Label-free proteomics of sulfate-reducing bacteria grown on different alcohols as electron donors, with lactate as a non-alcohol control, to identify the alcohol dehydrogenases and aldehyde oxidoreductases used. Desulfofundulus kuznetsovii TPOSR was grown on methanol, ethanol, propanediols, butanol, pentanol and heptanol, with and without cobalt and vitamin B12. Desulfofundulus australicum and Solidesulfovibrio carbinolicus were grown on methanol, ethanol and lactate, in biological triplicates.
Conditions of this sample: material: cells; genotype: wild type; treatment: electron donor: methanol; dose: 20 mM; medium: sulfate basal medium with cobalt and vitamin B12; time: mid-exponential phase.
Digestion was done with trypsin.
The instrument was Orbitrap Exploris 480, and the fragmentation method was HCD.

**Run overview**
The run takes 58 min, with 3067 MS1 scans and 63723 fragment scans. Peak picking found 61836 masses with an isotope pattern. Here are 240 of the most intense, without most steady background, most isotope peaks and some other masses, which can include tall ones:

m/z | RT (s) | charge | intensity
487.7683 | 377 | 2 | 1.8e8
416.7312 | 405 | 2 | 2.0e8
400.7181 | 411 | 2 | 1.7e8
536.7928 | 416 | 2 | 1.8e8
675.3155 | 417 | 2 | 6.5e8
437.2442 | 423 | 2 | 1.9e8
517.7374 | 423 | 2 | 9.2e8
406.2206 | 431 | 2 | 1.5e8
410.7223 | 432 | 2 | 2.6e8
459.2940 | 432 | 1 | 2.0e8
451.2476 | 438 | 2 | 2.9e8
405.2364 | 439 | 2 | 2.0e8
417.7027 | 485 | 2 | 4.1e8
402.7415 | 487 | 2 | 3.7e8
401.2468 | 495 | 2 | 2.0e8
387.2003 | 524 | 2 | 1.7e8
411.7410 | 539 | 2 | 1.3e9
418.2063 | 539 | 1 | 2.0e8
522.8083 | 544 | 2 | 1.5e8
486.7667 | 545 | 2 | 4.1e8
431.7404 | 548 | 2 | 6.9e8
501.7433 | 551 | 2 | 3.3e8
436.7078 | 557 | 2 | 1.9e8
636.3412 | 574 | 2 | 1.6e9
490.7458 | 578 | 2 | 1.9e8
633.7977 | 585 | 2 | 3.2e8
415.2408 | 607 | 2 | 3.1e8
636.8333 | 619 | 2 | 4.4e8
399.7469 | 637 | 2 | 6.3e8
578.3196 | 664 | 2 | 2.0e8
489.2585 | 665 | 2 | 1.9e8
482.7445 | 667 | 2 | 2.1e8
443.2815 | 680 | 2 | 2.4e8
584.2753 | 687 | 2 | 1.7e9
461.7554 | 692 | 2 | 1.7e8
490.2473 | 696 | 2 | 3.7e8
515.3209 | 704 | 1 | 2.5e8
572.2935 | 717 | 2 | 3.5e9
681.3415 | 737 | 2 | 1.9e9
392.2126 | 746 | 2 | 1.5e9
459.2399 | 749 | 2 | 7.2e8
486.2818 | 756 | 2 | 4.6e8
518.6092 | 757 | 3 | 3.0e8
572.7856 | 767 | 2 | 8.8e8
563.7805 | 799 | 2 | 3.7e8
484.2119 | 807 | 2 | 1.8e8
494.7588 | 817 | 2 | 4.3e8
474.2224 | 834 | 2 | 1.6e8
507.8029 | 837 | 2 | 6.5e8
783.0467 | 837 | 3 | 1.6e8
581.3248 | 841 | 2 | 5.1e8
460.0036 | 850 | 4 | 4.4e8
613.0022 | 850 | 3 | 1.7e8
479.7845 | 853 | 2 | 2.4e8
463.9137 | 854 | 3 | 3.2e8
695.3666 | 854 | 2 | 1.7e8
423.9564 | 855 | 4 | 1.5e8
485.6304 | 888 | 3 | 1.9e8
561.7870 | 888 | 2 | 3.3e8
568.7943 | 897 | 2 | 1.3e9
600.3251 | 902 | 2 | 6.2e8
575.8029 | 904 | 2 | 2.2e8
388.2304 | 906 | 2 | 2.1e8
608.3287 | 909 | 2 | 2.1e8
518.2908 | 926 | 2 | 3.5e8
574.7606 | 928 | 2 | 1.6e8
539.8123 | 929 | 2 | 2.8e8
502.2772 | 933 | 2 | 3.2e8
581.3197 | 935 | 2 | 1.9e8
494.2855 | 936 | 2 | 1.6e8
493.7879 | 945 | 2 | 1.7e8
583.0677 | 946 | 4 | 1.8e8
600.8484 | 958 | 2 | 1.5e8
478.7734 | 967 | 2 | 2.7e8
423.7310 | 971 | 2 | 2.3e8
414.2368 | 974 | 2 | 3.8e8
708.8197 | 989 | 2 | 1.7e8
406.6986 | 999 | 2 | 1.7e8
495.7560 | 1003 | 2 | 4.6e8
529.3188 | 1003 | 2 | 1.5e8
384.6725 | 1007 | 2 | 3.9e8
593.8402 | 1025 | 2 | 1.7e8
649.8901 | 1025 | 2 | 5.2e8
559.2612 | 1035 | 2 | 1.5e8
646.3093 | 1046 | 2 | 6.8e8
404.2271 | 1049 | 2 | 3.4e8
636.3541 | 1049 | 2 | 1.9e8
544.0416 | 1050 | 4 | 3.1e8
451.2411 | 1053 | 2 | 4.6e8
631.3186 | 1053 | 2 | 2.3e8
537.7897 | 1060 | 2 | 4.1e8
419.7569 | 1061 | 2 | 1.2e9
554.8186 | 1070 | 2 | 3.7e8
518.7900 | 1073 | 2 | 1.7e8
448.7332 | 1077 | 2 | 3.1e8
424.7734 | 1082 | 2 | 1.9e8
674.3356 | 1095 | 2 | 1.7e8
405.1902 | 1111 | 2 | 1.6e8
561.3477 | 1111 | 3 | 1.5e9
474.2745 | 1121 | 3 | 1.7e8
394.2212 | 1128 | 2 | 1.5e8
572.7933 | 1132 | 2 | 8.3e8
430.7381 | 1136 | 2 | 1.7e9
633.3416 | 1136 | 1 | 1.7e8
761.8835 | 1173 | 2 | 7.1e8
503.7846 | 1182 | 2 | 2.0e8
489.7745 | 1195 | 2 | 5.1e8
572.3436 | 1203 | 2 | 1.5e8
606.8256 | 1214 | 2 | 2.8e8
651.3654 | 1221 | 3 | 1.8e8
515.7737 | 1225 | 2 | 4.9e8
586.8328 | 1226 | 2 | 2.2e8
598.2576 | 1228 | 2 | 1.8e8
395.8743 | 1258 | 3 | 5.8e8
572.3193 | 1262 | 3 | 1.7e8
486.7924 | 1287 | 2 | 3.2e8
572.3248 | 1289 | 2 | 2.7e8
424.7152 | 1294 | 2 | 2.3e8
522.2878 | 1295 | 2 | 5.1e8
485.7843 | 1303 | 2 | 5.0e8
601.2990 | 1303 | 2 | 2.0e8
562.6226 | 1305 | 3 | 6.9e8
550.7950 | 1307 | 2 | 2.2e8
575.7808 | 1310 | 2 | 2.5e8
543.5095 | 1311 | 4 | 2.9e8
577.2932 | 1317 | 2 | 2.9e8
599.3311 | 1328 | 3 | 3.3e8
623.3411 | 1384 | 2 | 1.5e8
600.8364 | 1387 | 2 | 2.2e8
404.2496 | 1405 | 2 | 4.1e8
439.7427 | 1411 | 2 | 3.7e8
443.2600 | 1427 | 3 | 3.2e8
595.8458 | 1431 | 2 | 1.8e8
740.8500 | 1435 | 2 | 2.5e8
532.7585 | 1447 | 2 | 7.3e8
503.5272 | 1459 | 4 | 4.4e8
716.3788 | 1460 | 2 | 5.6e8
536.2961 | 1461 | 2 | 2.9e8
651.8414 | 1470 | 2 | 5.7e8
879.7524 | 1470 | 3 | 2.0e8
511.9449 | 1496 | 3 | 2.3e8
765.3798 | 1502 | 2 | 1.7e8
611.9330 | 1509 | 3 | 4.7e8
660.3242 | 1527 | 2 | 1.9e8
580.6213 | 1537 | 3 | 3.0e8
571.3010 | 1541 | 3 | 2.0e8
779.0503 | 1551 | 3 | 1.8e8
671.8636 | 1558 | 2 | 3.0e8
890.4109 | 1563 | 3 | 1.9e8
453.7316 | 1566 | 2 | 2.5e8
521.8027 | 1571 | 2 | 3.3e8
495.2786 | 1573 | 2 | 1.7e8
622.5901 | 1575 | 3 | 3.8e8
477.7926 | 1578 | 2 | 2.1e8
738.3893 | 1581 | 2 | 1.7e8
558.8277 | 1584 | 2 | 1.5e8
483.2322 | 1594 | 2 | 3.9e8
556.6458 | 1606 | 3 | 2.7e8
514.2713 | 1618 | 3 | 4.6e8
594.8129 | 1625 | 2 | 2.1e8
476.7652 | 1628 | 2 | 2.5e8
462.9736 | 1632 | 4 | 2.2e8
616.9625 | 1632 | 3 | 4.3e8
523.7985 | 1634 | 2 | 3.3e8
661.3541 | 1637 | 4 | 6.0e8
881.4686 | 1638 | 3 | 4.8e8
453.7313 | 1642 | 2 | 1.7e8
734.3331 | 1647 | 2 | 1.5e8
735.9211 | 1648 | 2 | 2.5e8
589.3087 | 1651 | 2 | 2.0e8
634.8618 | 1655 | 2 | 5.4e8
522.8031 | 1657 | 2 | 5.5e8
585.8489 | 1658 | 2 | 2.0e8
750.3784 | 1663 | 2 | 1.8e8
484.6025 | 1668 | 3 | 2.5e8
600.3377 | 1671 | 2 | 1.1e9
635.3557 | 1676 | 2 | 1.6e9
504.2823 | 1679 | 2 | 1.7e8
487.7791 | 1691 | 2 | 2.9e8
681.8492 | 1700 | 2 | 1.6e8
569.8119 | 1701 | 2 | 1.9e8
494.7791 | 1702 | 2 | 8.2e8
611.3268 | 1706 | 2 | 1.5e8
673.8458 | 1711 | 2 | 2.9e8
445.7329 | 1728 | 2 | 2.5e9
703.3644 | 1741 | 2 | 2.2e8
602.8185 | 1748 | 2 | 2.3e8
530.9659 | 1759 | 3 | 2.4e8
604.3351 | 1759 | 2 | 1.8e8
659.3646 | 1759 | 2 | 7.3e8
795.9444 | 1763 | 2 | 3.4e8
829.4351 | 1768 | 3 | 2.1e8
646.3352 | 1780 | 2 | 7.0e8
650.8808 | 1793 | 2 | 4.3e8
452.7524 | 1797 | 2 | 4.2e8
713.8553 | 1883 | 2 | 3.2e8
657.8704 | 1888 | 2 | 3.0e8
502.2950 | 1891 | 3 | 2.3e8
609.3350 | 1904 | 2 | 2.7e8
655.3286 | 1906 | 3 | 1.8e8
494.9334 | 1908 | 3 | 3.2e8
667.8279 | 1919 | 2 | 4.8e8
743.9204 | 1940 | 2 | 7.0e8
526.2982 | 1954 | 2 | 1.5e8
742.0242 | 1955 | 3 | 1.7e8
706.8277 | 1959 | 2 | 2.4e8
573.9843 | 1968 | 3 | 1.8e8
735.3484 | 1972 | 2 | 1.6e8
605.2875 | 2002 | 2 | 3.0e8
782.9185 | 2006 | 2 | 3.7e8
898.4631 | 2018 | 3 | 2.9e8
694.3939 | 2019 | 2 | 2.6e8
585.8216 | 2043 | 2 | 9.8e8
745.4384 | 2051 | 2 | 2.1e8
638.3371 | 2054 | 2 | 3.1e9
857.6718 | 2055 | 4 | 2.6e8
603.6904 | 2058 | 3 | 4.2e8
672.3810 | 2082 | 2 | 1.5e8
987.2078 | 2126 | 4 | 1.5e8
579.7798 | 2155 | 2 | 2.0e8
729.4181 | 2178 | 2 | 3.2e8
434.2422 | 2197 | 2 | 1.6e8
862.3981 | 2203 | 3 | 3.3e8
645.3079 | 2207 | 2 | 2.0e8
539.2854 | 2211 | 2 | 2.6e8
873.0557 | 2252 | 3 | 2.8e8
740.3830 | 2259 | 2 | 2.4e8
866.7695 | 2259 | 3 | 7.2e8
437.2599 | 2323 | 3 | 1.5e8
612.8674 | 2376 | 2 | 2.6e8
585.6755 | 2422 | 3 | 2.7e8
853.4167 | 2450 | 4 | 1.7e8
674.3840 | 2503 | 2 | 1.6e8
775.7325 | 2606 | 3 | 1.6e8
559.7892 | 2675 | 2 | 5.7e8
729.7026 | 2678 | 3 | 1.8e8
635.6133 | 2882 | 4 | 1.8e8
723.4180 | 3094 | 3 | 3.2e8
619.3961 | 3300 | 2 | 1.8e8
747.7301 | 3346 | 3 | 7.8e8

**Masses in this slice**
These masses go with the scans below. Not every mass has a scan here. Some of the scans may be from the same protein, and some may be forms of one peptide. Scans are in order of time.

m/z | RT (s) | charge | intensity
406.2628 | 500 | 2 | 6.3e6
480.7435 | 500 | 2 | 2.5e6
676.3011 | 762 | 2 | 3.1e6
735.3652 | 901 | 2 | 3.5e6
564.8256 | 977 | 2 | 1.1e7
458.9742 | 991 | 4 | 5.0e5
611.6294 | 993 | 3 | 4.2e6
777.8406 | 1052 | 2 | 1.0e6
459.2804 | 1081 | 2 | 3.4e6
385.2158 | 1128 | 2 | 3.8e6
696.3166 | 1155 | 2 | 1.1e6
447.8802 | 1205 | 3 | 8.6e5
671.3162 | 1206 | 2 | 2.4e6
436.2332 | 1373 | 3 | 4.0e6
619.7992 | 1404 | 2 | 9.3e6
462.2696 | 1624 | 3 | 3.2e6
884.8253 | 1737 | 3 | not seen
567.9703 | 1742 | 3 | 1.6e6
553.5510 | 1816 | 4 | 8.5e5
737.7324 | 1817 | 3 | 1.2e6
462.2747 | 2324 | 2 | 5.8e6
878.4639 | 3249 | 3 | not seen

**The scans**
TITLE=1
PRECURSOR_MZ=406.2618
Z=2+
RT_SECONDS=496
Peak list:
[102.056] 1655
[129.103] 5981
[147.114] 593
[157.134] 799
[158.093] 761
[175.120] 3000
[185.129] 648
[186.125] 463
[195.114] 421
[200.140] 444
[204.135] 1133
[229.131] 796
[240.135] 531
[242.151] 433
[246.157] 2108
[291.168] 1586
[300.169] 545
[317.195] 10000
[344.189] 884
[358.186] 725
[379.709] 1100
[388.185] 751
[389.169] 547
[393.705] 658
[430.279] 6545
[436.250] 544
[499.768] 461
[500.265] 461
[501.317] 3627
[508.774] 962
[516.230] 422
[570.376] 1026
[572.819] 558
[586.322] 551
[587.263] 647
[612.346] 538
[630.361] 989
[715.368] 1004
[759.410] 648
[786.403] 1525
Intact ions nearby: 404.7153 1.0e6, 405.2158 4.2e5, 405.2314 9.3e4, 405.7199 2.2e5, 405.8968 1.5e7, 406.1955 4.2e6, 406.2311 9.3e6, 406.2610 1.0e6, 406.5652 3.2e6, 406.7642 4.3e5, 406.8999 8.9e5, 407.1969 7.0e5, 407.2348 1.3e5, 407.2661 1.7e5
Call: IQVKPAR
Probability: 35%
Next best: something else - 65%
Protein: Uncharacterized protein (C3Y92_18460, A0A4V0YRA4, Solidesulfovibrio carbinolicus), if the peptide is right
Fragment assignments:
- y1-NH3, 158.093
- y1, 175.120
- y2-NH3, 229.131
- b2, 242.151
- y2, 246.157
- y5, 570.376
Probably co-isolated: AKKEEEALAAR/3 at m/z 405.90, with b2 200.140, y3 317.195, y4 430.279, y5 501.317, b5 586.322, y6 630.361, b7 786.403

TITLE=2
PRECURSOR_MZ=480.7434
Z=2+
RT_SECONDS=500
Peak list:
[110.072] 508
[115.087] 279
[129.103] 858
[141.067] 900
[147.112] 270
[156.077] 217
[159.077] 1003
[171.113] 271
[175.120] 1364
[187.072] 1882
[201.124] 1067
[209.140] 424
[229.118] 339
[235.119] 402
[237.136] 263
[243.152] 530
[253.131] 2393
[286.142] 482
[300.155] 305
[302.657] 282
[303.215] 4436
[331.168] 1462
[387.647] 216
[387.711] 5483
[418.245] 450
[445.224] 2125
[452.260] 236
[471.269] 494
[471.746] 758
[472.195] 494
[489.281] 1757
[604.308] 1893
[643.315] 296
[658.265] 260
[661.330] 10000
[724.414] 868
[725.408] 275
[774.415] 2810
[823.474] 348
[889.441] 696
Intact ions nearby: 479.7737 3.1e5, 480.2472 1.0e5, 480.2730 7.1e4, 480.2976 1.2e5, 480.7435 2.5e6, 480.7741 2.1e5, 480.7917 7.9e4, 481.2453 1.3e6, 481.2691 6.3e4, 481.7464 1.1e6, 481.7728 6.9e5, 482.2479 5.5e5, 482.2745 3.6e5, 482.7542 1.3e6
Call: ADLGDADKR
Probability: 99%
Protein: Uncharacterized protein (C3Y92_18460, A0A4V0YRA4, Solidesulfovibrio carbinolicus)
Fragment assignments:
- a2, 159.077
- int. LG, 171.113
- y1, 175.120
- b2, 187.072
- int. DL-CO, 201.124
- int. DL, 229.118
- int. DLG, 286.142
- b3, 300.155
- y5++, 302.657
- y2, 303.215
- y6++, 331.168
- y7++, 387.711
- y3, 418.245
- y8++, 445.224
- y4-H2O, 471.269
- y4, 489.281
- y5, 604.308
- y6-H2O, 643.315
- b7, 658.265
- y6, 661.330
- y7, 774.415
- y8, 889.441

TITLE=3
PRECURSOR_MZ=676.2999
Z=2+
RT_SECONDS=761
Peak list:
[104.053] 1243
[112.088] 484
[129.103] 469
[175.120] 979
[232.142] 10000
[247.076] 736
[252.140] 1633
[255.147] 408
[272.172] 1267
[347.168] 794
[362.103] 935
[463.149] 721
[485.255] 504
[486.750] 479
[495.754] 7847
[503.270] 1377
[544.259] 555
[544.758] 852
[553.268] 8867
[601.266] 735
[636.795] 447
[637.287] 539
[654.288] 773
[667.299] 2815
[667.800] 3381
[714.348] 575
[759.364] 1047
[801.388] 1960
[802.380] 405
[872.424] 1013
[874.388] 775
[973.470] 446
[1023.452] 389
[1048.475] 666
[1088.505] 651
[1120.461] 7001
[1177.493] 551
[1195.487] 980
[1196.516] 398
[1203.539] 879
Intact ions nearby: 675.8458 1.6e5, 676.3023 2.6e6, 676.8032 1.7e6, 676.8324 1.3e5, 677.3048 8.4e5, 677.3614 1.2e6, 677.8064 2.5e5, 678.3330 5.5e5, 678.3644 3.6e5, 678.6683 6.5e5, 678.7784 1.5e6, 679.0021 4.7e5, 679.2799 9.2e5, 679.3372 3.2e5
Call: MDDTASLDRDGR
Probability: 99%
Protein: Uncharacterized protein (C3Y92_18460, A0A4V0YRA4, Solidesulfovibrio carbinolicus)
Fragment assignments:
- imm. M, 104.053
- imm. R-NH3, 112.088
- y1, 175.120
- y2, 232.142
- b2, 247.076
- y3, 347.168
- b3, 362.103
- b4, 463.149
- y4-H2O, 485.255
- y9-H2O++, 486.750
- y9++, 495.754
- y4, 503.270
- y10-H2O++, 544.259
- y10-NH3++, 544.758
- y10++, 553.268
- y5-NH3, 601.266
- p-H2O++, 667.299
- p-H2O++ 13C, 667.800
- y7-NH3, 801.388
- y8-NH3, 872.424
- y9-NH3, 973.470
- y10-NH3, 1088.505
- b10, 1120.461
- b11, 1177.493
- y11-NH3, 1203.539

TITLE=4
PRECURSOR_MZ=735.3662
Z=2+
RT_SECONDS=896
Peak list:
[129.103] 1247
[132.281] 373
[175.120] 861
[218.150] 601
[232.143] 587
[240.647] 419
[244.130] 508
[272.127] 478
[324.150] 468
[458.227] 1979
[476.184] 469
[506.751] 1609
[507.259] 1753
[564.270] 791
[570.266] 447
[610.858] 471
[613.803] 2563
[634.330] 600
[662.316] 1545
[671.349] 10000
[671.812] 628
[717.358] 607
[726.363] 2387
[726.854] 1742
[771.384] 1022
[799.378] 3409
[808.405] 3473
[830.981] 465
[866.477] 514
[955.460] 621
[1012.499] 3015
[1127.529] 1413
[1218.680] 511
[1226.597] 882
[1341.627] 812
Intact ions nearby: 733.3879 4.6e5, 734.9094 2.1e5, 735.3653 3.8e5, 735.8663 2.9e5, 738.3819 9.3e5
Call: KDVDGFHPENVGR
Probability: 99%
Protein: Bifunctional protein FolD (folD, A0A4P6HHD9, Solidesulfovibrio carbinolicus)
Fragment assignments:
- y1, 175.120
- y2, 232.143
- b2, 244.130
- int. VDG, 272.127
- b4, 458.227
- y9++, 506.751
- y10++, 564.270
- b10++, 570.266
- y11++, 613.803
- b6, 662.316
- y6, 671.349
- p-H2O++, 726.363
- p-NH3++, 726.854
- a7, 771.384
- b7, 799.378
- y7, 808.405
- y9, 1012.499
- y10, 1127.529
- y11, 1226.597
- y12, 1341.627

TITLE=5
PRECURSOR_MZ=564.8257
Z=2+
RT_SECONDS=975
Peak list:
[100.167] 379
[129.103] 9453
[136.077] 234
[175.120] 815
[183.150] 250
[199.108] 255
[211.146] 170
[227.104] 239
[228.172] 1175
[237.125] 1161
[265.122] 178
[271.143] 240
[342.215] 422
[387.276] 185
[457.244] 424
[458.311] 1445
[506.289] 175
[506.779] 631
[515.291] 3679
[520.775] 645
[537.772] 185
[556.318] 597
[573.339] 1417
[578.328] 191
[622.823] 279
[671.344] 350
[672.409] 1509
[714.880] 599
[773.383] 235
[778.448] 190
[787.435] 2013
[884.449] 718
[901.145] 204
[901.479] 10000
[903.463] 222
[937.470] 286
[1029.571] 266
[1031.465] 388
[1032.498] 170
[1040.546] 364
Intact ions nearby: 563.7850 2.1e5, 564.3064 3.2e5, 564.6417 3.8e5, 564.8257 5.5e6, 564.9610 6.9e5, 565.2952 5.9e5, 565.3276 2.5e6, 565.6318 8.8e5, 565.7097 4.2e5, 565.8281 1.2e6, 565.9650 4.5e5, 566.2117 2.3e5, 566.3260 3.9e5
Call: VKNDVDALVR
Probability: 99%
Protein: Bifunctional protein FolD (folD, A0A4P6HHD9, Solidesulfovibrio carbinolicus)
Fragment assignments:
- y1, 175.120
- b2-NH3, 211.146
- b2, 228.172
- b3, 342.215
- y3, 387.276
- b4, 457.244
- y4, 458.311
- y9-H2O++, 506.289
- y9-NH3++, 506.779
- y9++, 515.291
- b5, 556.318
- y5, 573.339
- b6, 671.344
- y6, 672.409
- y7, 787.435
- y8-NH3, 884.449
- y8, 901.479
- y9, 1029.571

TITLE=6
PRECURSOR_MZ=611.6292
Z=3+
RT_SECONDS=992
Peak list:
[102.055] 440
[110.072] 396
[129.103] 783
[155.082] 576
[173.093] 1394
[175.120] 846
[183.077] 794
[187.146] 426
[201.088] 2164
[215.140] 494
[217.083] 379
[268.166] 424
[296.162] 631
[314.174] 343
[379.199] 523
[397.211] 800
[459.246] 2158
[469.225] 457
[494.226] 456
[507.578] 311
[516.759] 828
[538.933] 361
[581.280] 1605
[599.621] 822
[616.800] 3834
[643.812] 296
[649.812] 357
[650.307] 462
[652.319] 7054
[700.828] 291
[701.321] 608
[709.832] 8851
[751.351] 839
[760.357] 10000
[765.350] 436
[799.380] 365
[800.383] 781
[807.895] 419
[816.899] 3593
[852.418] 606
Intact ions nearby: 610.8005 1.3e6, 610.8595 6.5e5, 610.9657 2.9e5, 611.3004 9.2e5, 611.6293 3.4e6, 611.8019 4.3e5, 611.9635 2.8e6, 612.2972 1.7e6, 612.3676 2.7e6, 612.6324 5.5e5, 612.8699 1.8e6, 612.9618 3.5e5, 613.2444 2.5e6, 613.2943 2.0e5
Call: EALTDAAEDAEEKRER
Probability: 99%
Protein: Uncharacterized protein (C3Y92_18460, A0A4V0YRA4, Solidesulfovibrio carbinolicus)
Fragment assignments:
- a1, 102.055
- a2, 173.093
- y1, 175.120
- b2-H2O, 183.077
- int. LT-CO, 187.146
- b2, 201.088
- int. LT, 215.140
- int. TD, 217.083
- b3-H2O, 296.162
- b3, 314.174
- b4-H2O, 397.211
- y7++, 459.246
- y8++, 516.759
- y9++, 581.280
- y10++, 616.800
- y11-NH3++, 643.812
- y11++, 652.319
- y12-H2O++, 700.828
- y12-NH3++, 701.321
- y12++, 709.832
- y13-H2O++, 751.351
- y13++, 760.357
- y14-H2O++, 807.895
- y14++, 816.899
- y15++, 852.418

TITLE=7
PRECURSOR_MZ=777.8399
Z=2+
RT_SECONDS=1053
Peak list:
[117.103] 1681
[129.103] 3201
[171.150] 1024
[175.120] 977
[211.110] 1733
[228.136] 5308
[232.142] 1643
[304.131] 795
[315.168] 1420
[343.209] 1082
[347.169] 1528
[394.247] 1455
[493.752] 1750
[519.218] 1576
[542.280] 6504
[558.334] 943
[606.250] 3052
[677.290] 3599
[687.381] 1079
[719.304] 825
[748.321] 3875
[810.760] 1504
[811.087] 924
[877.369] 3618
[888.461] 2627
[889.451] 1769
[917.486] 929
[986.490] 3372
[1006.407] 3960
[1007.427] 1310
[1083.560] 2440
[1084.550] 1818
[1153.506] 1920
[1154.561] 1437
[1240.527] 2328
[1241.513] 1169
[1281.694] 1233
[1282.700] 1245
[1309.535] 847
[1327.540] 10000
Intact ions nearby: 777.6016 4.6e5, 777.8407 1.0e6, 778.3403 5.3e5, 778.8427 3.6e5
Call: VQSSFEEAASGDDGR
Probability: 99%
Protein: Uncharacterized protein (C3Y92_18460, A0A4V0YRA4, Solidesulfovibrio carbinolicus)
Fragment assignments:
- y1, 175.120
- b2-NH3, 211.110
- b2, 228.136
- y2, 232.142
- b3, 315.168
- y3, 347.169
- y5, 519.218
- y6, 606.250
- y7, 677.290
- y14-H2O++, 719.304
- y8, 748.321
- y9, 877.369
- y10, 1006.407
- y12, 1240.527
- y13-H2O, 1309.535
- y13, 1327.540
Probably co-isolated: VVFERQEPPAKPVEPEKPDAANVAEAPPSDESKPAR/5 at m/z 777.20, with y3 343.209, y6 687.381, b7 888.461, y9 986.490, b11 1281.694

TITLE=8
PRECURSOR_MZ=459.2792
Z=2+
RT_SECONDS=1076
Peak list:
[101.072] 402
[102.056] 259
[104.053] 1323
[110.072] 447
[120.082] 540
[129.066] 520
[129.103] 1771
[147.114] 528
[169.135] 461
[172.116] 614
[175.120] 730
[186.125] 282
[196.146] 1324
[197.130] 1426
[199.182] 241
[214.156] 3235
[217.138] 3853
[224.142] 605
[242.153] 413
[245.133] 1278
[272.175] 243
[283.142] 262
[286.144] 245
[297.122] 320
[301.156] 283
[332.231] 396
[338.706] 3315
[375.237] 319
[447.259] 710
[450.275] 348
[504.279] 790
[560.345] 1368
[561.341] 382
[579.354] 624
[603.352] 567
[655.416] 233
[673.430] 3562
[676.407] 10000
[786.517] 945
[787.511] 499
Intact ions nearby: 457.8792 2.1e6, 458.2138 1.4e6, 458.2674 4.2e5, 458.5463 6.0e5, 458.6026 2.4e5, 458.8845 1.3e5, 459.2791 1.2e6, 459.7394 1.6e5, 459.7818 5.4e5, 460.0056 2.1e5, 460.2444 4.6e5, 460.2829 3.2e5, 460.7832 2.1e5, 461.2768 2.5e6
Call: MLLIDGKK
Probability: 99%
Protein: Bifunctional protein FolD (folD, A0A4P6HHD9, Solidesulfovibrio carbinolicus)
Fragment assignments:
- imm. M, 104.053
- y1-H2O, 129.103
- y1, 147.114
- a2, 217.138
- b2, 245.133
- int. IDG, 286.144
- int. DGK, 301.156
- y3, 332.231
- y4, 447.259
- p-H2O++, 450.275
- y5, 560.345
- y6-H2O, 655.416
- y6, 673.430
- y7, 786.517

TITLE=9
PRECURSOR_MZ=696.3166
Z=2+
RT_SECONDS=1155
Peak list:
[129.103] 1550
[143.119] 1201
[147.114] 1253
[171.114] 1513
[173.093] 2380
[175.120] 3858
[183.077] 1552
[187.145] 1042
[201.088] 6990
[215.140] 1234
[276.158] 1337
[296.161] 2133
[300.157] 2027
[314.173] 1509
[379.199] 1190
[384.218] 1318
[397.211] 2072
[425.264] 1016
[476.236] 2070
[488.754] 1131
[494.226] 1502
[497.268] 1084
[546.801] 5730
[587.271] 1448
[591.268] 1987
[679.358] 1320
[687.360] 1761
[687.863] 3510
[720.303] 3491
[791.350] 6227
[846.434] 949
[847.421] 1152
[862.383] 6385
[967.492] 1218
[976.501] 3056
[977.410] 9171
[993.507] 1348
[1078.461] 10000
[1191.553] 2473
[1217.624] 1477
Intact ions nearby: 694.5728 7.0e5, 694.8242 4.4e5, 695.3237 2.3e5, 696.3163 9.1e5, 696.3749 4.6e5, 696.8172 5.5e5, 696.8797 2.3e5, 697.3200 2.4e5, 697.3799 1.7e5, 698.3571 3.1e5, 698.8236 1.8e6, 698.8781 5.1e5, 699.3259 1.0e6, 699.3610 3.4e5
Call: EALTDAAEDAEEK
Probability: 99%
Protein: Uncharacterized protein (C3Y92_18460, A0A4V0YRA4, Solidesulfovibrio carbinolicus)
Fragment assignments:
- y1-H2O, 129.103
- y1, 147.114
- a2, 173.093
- b2-H2O, 183.077
- int. LT-CO, 187.145
- b2, 201.088
- int. LT, 215.140
- y2, 276.158
- b3-H2O, 296.161
- b3, 314.173
- b4-H2O, 397.211
- y4, 476.236
- y11-H2O++, 587.271
- y5, 591.268
- y6, 720.303
- y7, 791.350
- y8, 862.383
- y9, 977.410
- y10, 1078.461
- y11, 1191.553

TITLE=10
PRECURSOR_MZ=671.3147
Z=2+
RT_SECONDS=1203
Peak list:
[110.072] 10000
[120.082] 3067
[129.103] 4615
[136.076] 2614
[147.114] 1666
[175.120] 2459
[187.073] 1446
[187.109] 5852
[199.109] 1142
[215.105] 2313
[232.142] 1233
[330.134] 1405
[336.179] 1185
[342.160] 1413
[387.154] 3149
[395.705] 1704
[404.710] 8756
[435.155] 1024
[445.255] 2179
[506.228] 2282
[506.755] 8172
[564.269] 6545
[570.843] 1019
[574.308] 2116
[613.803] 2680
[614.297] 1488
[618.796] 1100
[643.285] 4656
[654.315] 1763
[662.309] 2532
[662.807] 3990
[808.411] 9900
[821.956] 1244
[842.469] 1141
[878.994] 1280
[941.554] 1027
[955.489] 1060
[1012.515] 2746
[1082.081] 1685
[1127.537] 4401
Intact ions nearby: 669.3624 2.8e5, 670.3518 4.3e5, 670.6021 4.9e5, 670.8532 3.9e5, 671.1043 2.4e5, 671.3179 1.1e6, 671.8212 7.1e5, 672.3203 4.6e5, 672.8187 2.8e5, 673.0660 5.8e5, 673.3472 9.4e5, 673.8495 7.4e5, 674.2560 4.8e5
Compared with scan 4, the neutral mass is about 128.10 Da lighter. Shared peaks include that scan's y1, y2, y7, y9, y9++, y10, y10++ and y11++.
Call: DVDGFHPENVGR
Probability: 99%
Protein: Bifunctional protein FolD (folD, A0A4P6HHD9, Solidesulfovibrio carbinolicus)
Fragment assignments:
- imm. H, 110.072
- imm. F, 120.082
- y1, 175.120
- a2, 187.109
- b2, 215.105
- y2, 232.142
- b3, 330.134
- y6++, 336.179
- int. GFH, 342.160
- b4, 387.154
- y7-H2O++, 395.705
- y7++, 404.710
- y4, 445.255
- y9++, 506.755
- y10++, 564.269
- y11++, 613.803
- p-H2O++, 662.309
- p-NH3++, 662.807
- y7, 808.411
- y8, 955.489
- y9, 1012.515
- y10, 1127.537

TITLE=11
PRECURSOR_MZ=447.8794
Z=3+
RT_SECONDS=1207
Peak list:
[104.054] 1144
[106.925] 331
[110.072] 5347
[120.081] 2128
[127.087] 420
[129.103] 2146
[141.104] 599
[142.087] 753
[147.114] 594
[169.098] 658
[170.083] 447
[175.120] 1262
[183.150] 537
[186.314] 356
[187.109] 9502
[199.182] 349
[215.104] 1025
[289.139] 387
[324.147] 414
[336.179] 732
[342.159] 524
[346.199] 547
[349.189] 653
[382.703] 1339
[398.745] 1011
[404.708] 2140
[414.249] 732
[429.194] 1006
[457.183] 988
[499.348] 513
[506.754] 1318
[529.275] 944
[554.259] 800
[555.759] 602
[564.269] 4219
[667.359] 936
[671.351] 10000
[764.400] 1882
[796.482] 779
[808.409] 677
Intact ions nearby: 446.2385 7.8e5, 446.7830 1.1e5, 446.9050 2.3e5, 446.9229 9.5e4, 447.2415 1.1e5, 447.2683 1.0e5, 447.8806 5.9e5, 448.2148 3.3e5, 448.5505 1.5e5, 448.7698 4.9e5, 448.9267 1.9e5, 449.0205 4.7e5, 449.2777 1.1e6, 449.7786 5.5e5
Same neutral mass as scan 10, in a different charge state and at about the same time. Shared peaks include scan 10's b2, y1, y6++, y7, y7++, y9++ and y10++.
Call: DVDGFHPENVGR
Probability: 90%
Protein: Bifunctional protein FolD (folD, A0A4P6HHD9, Solidesulfovibrio carbinolicus)
Fragment assignments:
- imm. H, 110.072
- imm. F, 120.081
- y1, 175.120
- a2, 187.109
- b2, 215.104
- y6++, 336.179
- int. GFH, 342.159
- y7++, 404.708
- int. DGFH, 457.183
- y9++, 506.754
- y10-NH3++, 555.759
- y10++, 564.269
- y6, 671.351
- y7, 808.409

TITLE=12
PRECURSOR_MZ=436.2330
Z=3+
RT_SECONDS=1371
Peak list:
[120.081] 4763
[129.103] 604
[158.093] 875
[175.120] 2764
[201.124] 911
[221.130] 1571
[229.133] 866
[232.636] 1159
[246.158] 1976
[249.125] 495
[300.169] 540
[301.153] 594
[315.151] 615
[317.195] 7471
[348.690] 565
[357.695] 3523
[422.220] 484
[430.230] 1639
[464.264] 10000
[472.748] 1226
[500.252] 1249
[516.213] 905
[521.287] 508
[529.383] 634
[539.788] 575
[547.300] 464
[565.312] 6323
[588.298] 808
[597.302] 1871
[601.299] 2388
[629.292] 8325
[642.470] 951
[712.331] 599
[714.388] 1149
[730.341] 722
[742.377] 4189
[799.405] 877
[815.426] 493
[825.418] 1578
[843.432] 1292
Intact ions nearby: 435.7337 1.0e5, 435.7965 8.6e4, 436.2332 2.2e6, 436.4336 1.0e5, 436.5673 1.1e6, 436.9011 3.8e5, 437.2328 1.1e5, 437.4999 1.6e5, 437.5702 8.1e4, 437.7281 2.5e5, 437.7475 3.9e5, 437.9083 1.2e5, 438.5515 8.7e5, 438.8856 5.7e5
Call: LDRDELTFAAR
Probability: 99%
Protein: Uncharacterized protein (C3Y92_18460, A0A4V0YRA4, Solidesulfovibrio carbinolicus)
Fragment assignments:
- imm. F, 120.081
- y1-NH3, 158.093
- y1, 175.120
- a2, 201.124
- int. TF-CO, 221.130
- y2-NH3, 229.133
- y4++, 232.636
- y2, 246.158
- int. TF, 249.125
- y3-NH3, 300.169
- b5++, 315.151
- y3, 317.195
- b7++, 422.220
- p-H2O+++, 430.230
- y4, 464.264
- b4, 500.252
- y9++, 539.788
- y5-H2O, 547.300
- y5, 565.312
- y10-H2O++, 588.298
- y10++, 597.302
- a5, 601.299
- b5, 629.292
- b6, 742.377
- a7, 815.426
- b7-H2O, 825.418
- b7, 843.432

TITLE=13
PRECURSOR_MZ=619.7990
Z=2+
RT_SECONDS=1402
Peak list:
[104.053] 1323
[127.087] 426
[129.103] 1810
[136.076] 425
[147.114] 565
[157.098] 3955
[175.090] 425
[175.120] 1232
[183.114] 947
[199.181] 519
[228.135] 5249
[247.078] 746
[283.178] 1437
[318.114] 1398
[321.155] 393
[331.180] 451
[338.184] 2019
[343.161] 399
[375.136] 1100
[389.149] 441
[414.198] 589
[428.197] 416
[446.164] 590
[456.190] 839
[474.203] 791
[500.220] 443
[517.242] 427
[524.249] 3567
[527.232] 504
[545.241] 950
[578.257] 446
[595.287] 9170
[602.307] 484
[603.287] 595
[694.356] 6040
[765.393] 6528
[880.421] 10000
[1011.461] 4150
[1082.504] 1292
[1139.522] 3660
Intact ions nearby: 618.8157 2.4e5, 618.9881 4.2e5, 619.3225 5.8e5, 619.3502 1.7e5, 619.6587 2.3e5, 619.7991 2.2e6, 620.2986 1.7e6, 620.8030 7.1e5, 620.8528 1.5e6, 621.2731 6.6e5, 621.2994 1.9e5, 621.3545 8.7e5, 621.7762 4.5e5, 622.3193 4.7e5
Call: VGAMDAVAGEYR
Probability: 99%
Protein: Uncharacterized protein (C3Y92_18460, A0A4V0YRA4, Solidesulfovibrio carbinolicus)
Fragment assignments:
- imm. M, 104.053
- a2, 129.103
- imm. Y, 136.076
- b2, 157.098
- y1, 175.120
- b3, 228.135
- int. MD, 247.078
- int. AMD, 318.114
- y2-NH3, 321.155
- y2, 338.184
- int. GAMD, 375.136
- int. AMDA, 389.149
- b5-H2O, 456.190
- b5, 474.203
- y4, 524.249
- b6-H2O, 527.232
- b6, 545.241
- y5-NH3, 578.257
- y5, 595.287
- y6, 694.356
- y7, 765.393
- y8, 880.421
- y9, 1011.461
- y10, 1082.504
- y11, 1139.522

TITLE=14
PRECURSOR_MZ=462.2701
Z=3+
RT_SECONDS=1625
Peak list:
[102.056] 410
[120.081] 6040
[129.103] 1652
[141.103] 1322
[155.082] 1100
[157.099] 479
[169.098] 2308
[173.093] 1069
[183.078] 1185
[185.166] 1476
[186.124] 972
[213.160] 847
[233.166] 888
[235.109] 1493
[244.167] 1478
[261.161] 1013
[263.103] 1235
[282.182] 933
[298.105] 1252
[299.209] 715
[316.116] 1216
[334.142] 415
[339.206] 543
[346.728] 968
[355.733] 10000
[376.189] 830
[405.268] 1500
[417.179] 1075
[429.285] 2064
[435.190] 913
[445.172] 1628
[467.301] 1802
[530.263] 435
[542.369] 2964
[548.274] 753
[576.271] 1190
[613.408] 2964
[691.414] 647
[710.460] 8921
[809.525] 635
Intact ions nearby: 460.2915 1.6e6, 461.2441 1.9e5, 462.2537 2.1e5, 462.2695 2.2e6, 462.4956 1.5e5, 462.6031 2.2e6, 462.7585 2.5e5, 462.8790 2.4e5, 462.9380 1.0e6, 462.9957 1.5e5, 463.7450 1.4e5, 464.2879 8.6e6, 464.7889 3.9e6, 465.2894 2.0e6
Call: EADFIVPAIGKPK
Probability: 99%
Protein: Bifunctional protein FolD (folD, A0A4P6HHD9, Solidesulfovibrio carbinolicus)
Fragment assignments:
- a1, 102.056
- imm. F, 120.081
- y1-H2O, 129.103
- int. PA-CO, 141.103
- int. PA, 169.098
- a2, 173.093
- b2-H2O, 183.078
- int. IV-CO, 185.166
- int. GK, 186.124
- int. IV, 213.160
- int. FI-CO, 233.166
- int. DF-CO, 235.109
- y2, 244.167
- int. FI, 261.161
- int. DF, 263.103
- int. PAI, 282.182
- b3-H2O, 298.105
- int. IGK, 299.209
- b3, 316.116
- int. ADF, 334.142
- int. PAIG, 339.206
- y7++, 355.733
- int. DFI, 376.189
- y8++, 405.268
- y4, 429.285
- b4-H2O, 445.172
- int. PAIGK, 467.301
- y5, 542.369
- a5, 548.274
- b5, 576.271
- y6, 613.408
- y7, 710.460
- y8, 809.525

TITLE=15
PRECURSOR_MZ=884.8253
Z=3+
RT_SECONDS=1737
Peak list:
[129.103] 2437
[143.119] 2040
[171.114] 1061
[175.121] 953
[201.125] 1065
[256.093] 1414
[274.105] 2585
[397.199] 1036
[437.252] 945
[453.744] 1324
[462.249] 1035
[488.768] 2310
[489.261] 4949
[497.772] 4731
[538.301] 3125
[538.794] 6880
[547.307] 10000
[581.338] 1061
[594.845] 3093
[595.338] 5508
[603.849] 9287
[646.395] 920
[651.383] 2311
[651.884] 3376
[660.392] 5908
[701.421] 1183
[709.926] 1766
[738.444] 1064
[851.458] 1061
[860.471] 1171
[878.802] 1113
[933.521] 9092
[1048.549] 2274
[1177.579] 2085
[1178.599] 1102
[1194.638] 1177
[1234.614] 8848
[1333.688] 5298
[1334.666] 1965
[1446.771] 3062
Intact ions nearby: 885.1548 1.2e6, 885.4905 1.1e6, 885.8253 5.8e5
Call: QHGRPPHLAVILVGEDPASQIYVR
Probability: 90%
Protein: Bifunctional protein FolD (folD, A0A4P6HHD9, Solidesulfovibrio carbinolicus)
Fragment assignments:
- int. AV-CO, 143.119
- int. AV, 171.114
- y1, 175.121
- b7-NH3++, 397.199
- y3, 437.252
- b8-NH3++, 453.744
- b8++, 462.249
- b9-H2O++, 488.768
- b9-NH3++, 489.261
- b9++, 497.772
- b10-H2O++, 538.301
- b10-NH3++, 538.794
- b10++, 547.307
- b11-H2O++, 594.845
- b11-NH3++, 595.338
- b11++, 603.849
- b12-H2O++, 651.383
- b12-NH3++, 651.884
- b12++, 660.392
- b13++, 709.926
- b14++, 738.444
- b16++, 860.471
- y8, 933.521
- y9, 1048.549
- y11, 1234.614
- y12, 1333.688
- y13, 1446.771

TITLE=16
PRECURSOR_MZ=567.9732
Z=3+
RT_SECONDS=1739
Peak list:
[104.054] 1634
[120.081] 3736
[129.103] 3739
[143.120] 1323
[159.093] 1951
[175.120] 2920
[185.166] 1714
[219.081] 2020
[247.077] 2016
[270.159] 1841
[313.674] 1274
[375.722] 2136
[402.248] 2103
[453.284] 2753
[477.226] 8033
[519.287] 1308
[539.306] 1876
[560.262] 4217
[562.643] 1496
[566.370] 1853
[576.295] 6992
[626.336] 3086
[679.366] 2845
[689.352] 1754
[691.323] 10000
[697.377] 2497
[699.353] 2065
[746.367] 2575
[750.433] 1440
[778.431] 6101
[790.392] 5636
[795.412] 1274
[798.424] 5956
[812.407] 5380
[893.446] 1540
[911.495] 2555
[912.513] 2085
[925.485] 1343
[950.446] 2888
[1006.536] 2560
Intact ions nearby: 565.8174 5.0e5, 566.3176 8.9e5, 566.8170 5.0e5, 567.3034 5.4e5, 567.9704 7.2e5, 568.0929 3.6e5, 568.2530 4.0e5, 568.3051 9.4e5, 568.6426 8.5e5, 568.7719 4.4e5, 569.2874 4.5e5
Call: DMVKPGAVIVDVGMNR selected as M+1
Probability: 99%
Protein: Bifunctional protein FolD (folD, A0A4P6HHD9, Solidesulfovibrio carbinolicus)
Fragment assignments:
- imm. M, 104.054
- y1, 175.120
- a2, 219.081
- b2, 247.077
- y4, 477.226
- y5, 576.295
- y6, 691.323
- b7, 699.353
- y7, 790.392
- b8, 798.424

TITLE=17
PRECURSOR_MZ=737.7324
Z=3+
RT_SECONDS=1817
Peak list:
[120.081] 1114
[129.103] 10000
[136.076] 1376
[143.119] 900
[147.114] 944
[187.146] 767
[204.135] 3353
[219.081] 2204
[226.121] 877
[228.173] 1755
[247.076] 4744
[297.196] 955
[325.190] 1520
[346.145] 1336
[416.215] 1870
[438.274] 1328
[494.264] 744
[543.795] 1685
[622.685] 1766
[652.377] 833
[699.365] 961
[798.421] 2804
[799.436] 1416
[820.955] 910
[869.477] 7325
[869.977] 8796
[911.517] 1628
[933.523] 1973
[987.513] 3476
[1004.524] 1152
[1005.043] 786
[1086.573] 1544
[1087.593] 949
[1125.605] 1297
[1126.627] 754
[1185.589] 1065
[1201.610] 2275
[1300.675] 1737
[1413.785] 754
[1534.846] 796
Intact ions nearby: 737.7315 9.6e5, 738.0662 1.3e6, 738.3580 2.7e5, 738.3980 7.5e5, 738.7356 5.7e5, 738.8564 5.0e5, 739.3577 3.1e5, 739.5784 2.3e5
Call: DMVKPGAVIVDVGMNRLPDGK
Probability: 99%
Protein: Bifunctional protein FolD (folD, A0A4P6HHD9, Solidesulfovibrio carbinolicus)
Fragment assignments:
- y1-H2O, 129.103
- y1, 147.114
- y2, 204.135
- a2, 219.081
- int. PGA, 226.121
- int. VK, 228.173
- b2, 247.076
- int. PGAV, 325.190
- b3, 346.145
- y4, 416.215
- int. PGAVI, 438.274
- y9++, 494.264
- y10++, 543.795
- y18+++, 622.685
- b7, 699.365
- b8, 798.421
- y7, 799.436
- y16++, 820.955
- y17++, 869.477
- y17++ 13C, 869.977
- b9, 911.517
- y18++, 933.523
- y9, 987.513
- b19++, 1004.524
- y10, 1086.573
- b11, 1125.605
- y11, 1201.610
- y12, 1300.675

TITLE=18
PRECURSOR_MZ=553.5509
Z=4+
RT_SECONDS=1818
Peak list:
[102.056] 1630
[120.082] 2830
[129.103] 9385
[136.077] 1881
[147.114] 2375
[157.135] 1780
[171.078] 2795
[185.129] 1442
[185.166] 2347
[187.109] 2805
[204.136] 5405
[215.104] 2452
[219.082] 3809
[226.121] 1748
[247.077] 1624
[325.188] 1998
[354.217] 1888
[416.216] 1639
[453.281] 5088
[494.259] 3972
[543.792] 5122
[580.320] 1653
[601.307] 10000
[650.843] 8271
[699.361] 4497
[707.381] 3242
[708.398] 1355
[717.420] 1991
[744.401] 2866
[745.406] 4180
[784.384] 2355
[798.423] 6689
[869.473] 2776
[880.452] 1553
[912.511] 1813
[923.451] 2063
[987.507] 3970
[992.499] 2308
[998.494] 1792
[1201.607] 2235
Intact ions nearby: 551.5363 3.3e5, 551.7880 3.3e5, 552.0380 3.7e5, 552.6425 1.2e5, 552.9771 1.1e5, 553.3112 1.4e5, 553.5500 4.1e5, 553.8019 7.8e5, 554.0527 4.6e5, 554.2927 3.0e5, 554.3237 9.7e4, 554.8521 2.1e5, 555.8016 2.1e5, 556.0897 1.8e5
Same neutral mass as scan 17, at another charge and at about the same time. Recurring here: that scan's y1, y2, y4, y9, y9++, y10++, y11 and y17++.
Call: DMVKPGAVIVDVGMNRLPDGK
Probability: 99%
Protein: Bifunctional protein FolD (folD, A0A4P6HHD9, Solidesulfovibrio carbinolicus)
Fragment assignments:
- y1-H2O, 129.103
- y1, 147.114
- y2-NH3, 187.109
- y2, 204.136
- int. VD, 215.104
- a2, 219.082
- int. PGA, 226.121
- b2, 247.077
- int. PGAV, 325.188
- int. KPGA, 354.217
- y4, 416.216
- y9++, 494.259
- y10++, 543.792
- y11++, 601.307
- y12++, 650.843
- b7, 699.361
- y13++, 707.381
- b8, 798.423
- y17++, 869.473
- y9, 987.507
- y11, 1201.607

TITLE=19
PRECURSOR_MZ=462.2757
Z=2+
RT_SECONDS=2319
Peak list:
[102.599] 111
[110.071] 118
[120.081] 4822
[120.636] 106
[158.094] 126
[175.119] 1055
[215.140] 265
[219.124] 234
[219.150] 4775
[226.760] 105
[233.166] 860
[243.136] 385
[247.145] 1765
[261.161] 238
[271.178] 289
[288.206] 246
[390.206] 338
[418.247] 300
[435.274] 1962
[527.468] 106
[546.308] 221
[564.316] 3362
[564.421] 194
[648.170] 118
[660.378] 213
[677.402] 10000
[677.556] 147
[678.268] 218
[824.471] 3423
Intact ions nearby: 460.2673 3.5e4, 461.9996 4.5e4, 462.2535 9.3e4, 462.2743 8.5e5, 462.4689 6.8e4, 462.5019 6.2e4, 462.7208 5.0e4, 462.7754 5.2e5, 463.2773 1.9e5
Call: VFLEFLR
Probability: 99%
Protein: Uncharacterized protein (C3Y92_18460, A0A4V0YRA4, Solidesulfovibrio carbinolicus)
Fragment assignments:
- imm. F, 120.081
- y1-NH3, 158.094
- y1, 175.119
- int. LE-CO, 215.140
- a2, 219.150
- int. FL-CO, 233.166
- int. LE, 243.136
- b2, 247.145
- int. FL, 261.161
- y2-NH3, 271.178
- y2, 288.206
- int. FLE, 390.206
- y3-NH3, 418.247
- y3, 435.274
- y4-H2O, 546.308
- y4, 564.316
- y5-NH3, 660.378
- y5, 677.402
- y6, 824.471

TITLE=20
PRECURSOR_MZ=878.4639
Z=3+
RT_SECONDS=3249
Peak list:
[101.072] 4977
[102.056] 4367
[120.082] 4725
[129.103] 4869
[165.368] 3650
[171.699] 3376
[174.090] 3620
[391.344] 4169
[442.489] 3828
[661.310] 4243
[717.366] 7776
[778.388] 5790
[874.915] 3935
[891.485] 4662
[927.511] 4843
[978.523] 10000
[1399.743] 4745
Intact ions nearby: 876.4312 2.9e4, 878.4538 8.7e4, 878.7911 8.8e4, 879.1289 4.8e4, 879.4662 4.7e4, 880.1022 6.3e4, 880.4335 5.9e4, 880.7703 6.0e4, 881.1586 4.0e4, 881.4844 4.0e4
Call: GRINEFPLLETEQQSLMDMLLR
Probability: 90%
Protein: Uncharacterized protein (C3Y92_18460, A0A4V0YRA4, Solidesulfovibrio carbinolicus)
Fragment assignments:
- imm. Q, 101.072
- imm. E, 102.056
- imm. F, 120.082
- b6, 717.366
- y6, 778.388
- y7, 891.485
- b8, 927.511
- y8, 978.523
- b12, 1399.743

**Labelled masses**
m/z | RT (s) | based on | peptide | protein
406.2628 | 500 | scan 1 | IQVKPAR (only a guess) | Uncharacterized protein (A0A4V0YRA4), if the peptide is right
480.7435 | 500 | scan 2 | ADLGDADKR | Uncharacterized protein (A0A4V0YRA4)
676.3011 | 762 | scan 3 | MDDTASLDRDGR | Uncharacterized protein (A0A4V0YRA4)
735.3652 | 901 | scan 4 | KDVDGFHPENVGR | folD
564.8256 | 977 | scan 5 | VKNDVDALVR | folD
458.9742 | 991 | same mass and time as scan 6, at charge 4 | EALTDAAEDAEEKRER | Uncharacterized protein (A0A4V0YRA4)
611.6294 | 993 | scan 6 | EALTDAAEDAEEKRER | Uncharacterized protein (A0A4V0YRA4)
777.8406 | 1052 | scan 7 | VQSSFEEAASGDDGR | Uncharacterized protein (A0A4V0YRA4)
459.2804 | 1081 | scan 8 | MLLIDGKK | folD
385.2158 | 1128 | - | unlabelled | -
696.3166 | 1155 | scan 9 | EALTDAAEDAEEK | Uncharacterized protein (A0A4V0YRA4)
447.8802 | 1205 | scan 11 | DVDGFHPENVGR | folD
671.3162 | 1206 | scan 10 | DVDGFHPENVGR | folD
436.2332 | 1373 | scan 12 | LDRDELTFAAR | Uncharacterized protein (A0A4V0YRA4)
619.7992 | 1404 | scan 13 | VGAMDAVAGEYR | Uncharacterized protein (A0A4V0YRA4)
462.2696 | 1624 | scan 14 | EADFIVPAIGKPK | folD
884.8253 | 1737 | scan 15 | QHGRPPHLAVILVGEDPASQIYVR | folD
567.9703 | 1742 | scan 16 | DMVKPGAVIVDVGMNR selected as M+1 | folD
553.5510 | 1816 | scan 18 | DMVKPGAVIVDVGMNRLPDGK | folD
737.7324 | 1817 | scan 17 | DMVKPGAVIVDVGMNRLPDGK | folD
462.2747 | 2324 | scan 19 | VFLEFLR | Uncharacterized protein (A0A4V0YRA4)
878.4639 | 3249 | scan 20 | GRINEFPLLETEQQSLMDMLLR | Uncharacterized protein (A0A4V0YRA4)

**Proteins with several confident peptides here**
- Scans 2, 3, 6, 7, 9, 12, 13, 19 and 20: 9 peptides of Uncharacterized protein (C3Y92_18460, A0A4V0YRA4, Solidesulfovibrio carbinolicus). These scans cover residues 1-12, 37-43, 47-68, 227-241 and 254-301 of its 504 residues. Scan 1 may belong here too.
- Scans 4, 5, 8, 10, 11, 14, 15, 16, 17 and 18: 8 peptides of Bifunctional protein FolD (folD, A0A4P6HHD9, Solidesulfovibrio carbinolicus). These scans cover residues 1-8, 17-50, 116-128, 204-216 and 221-241 of its 292 residues.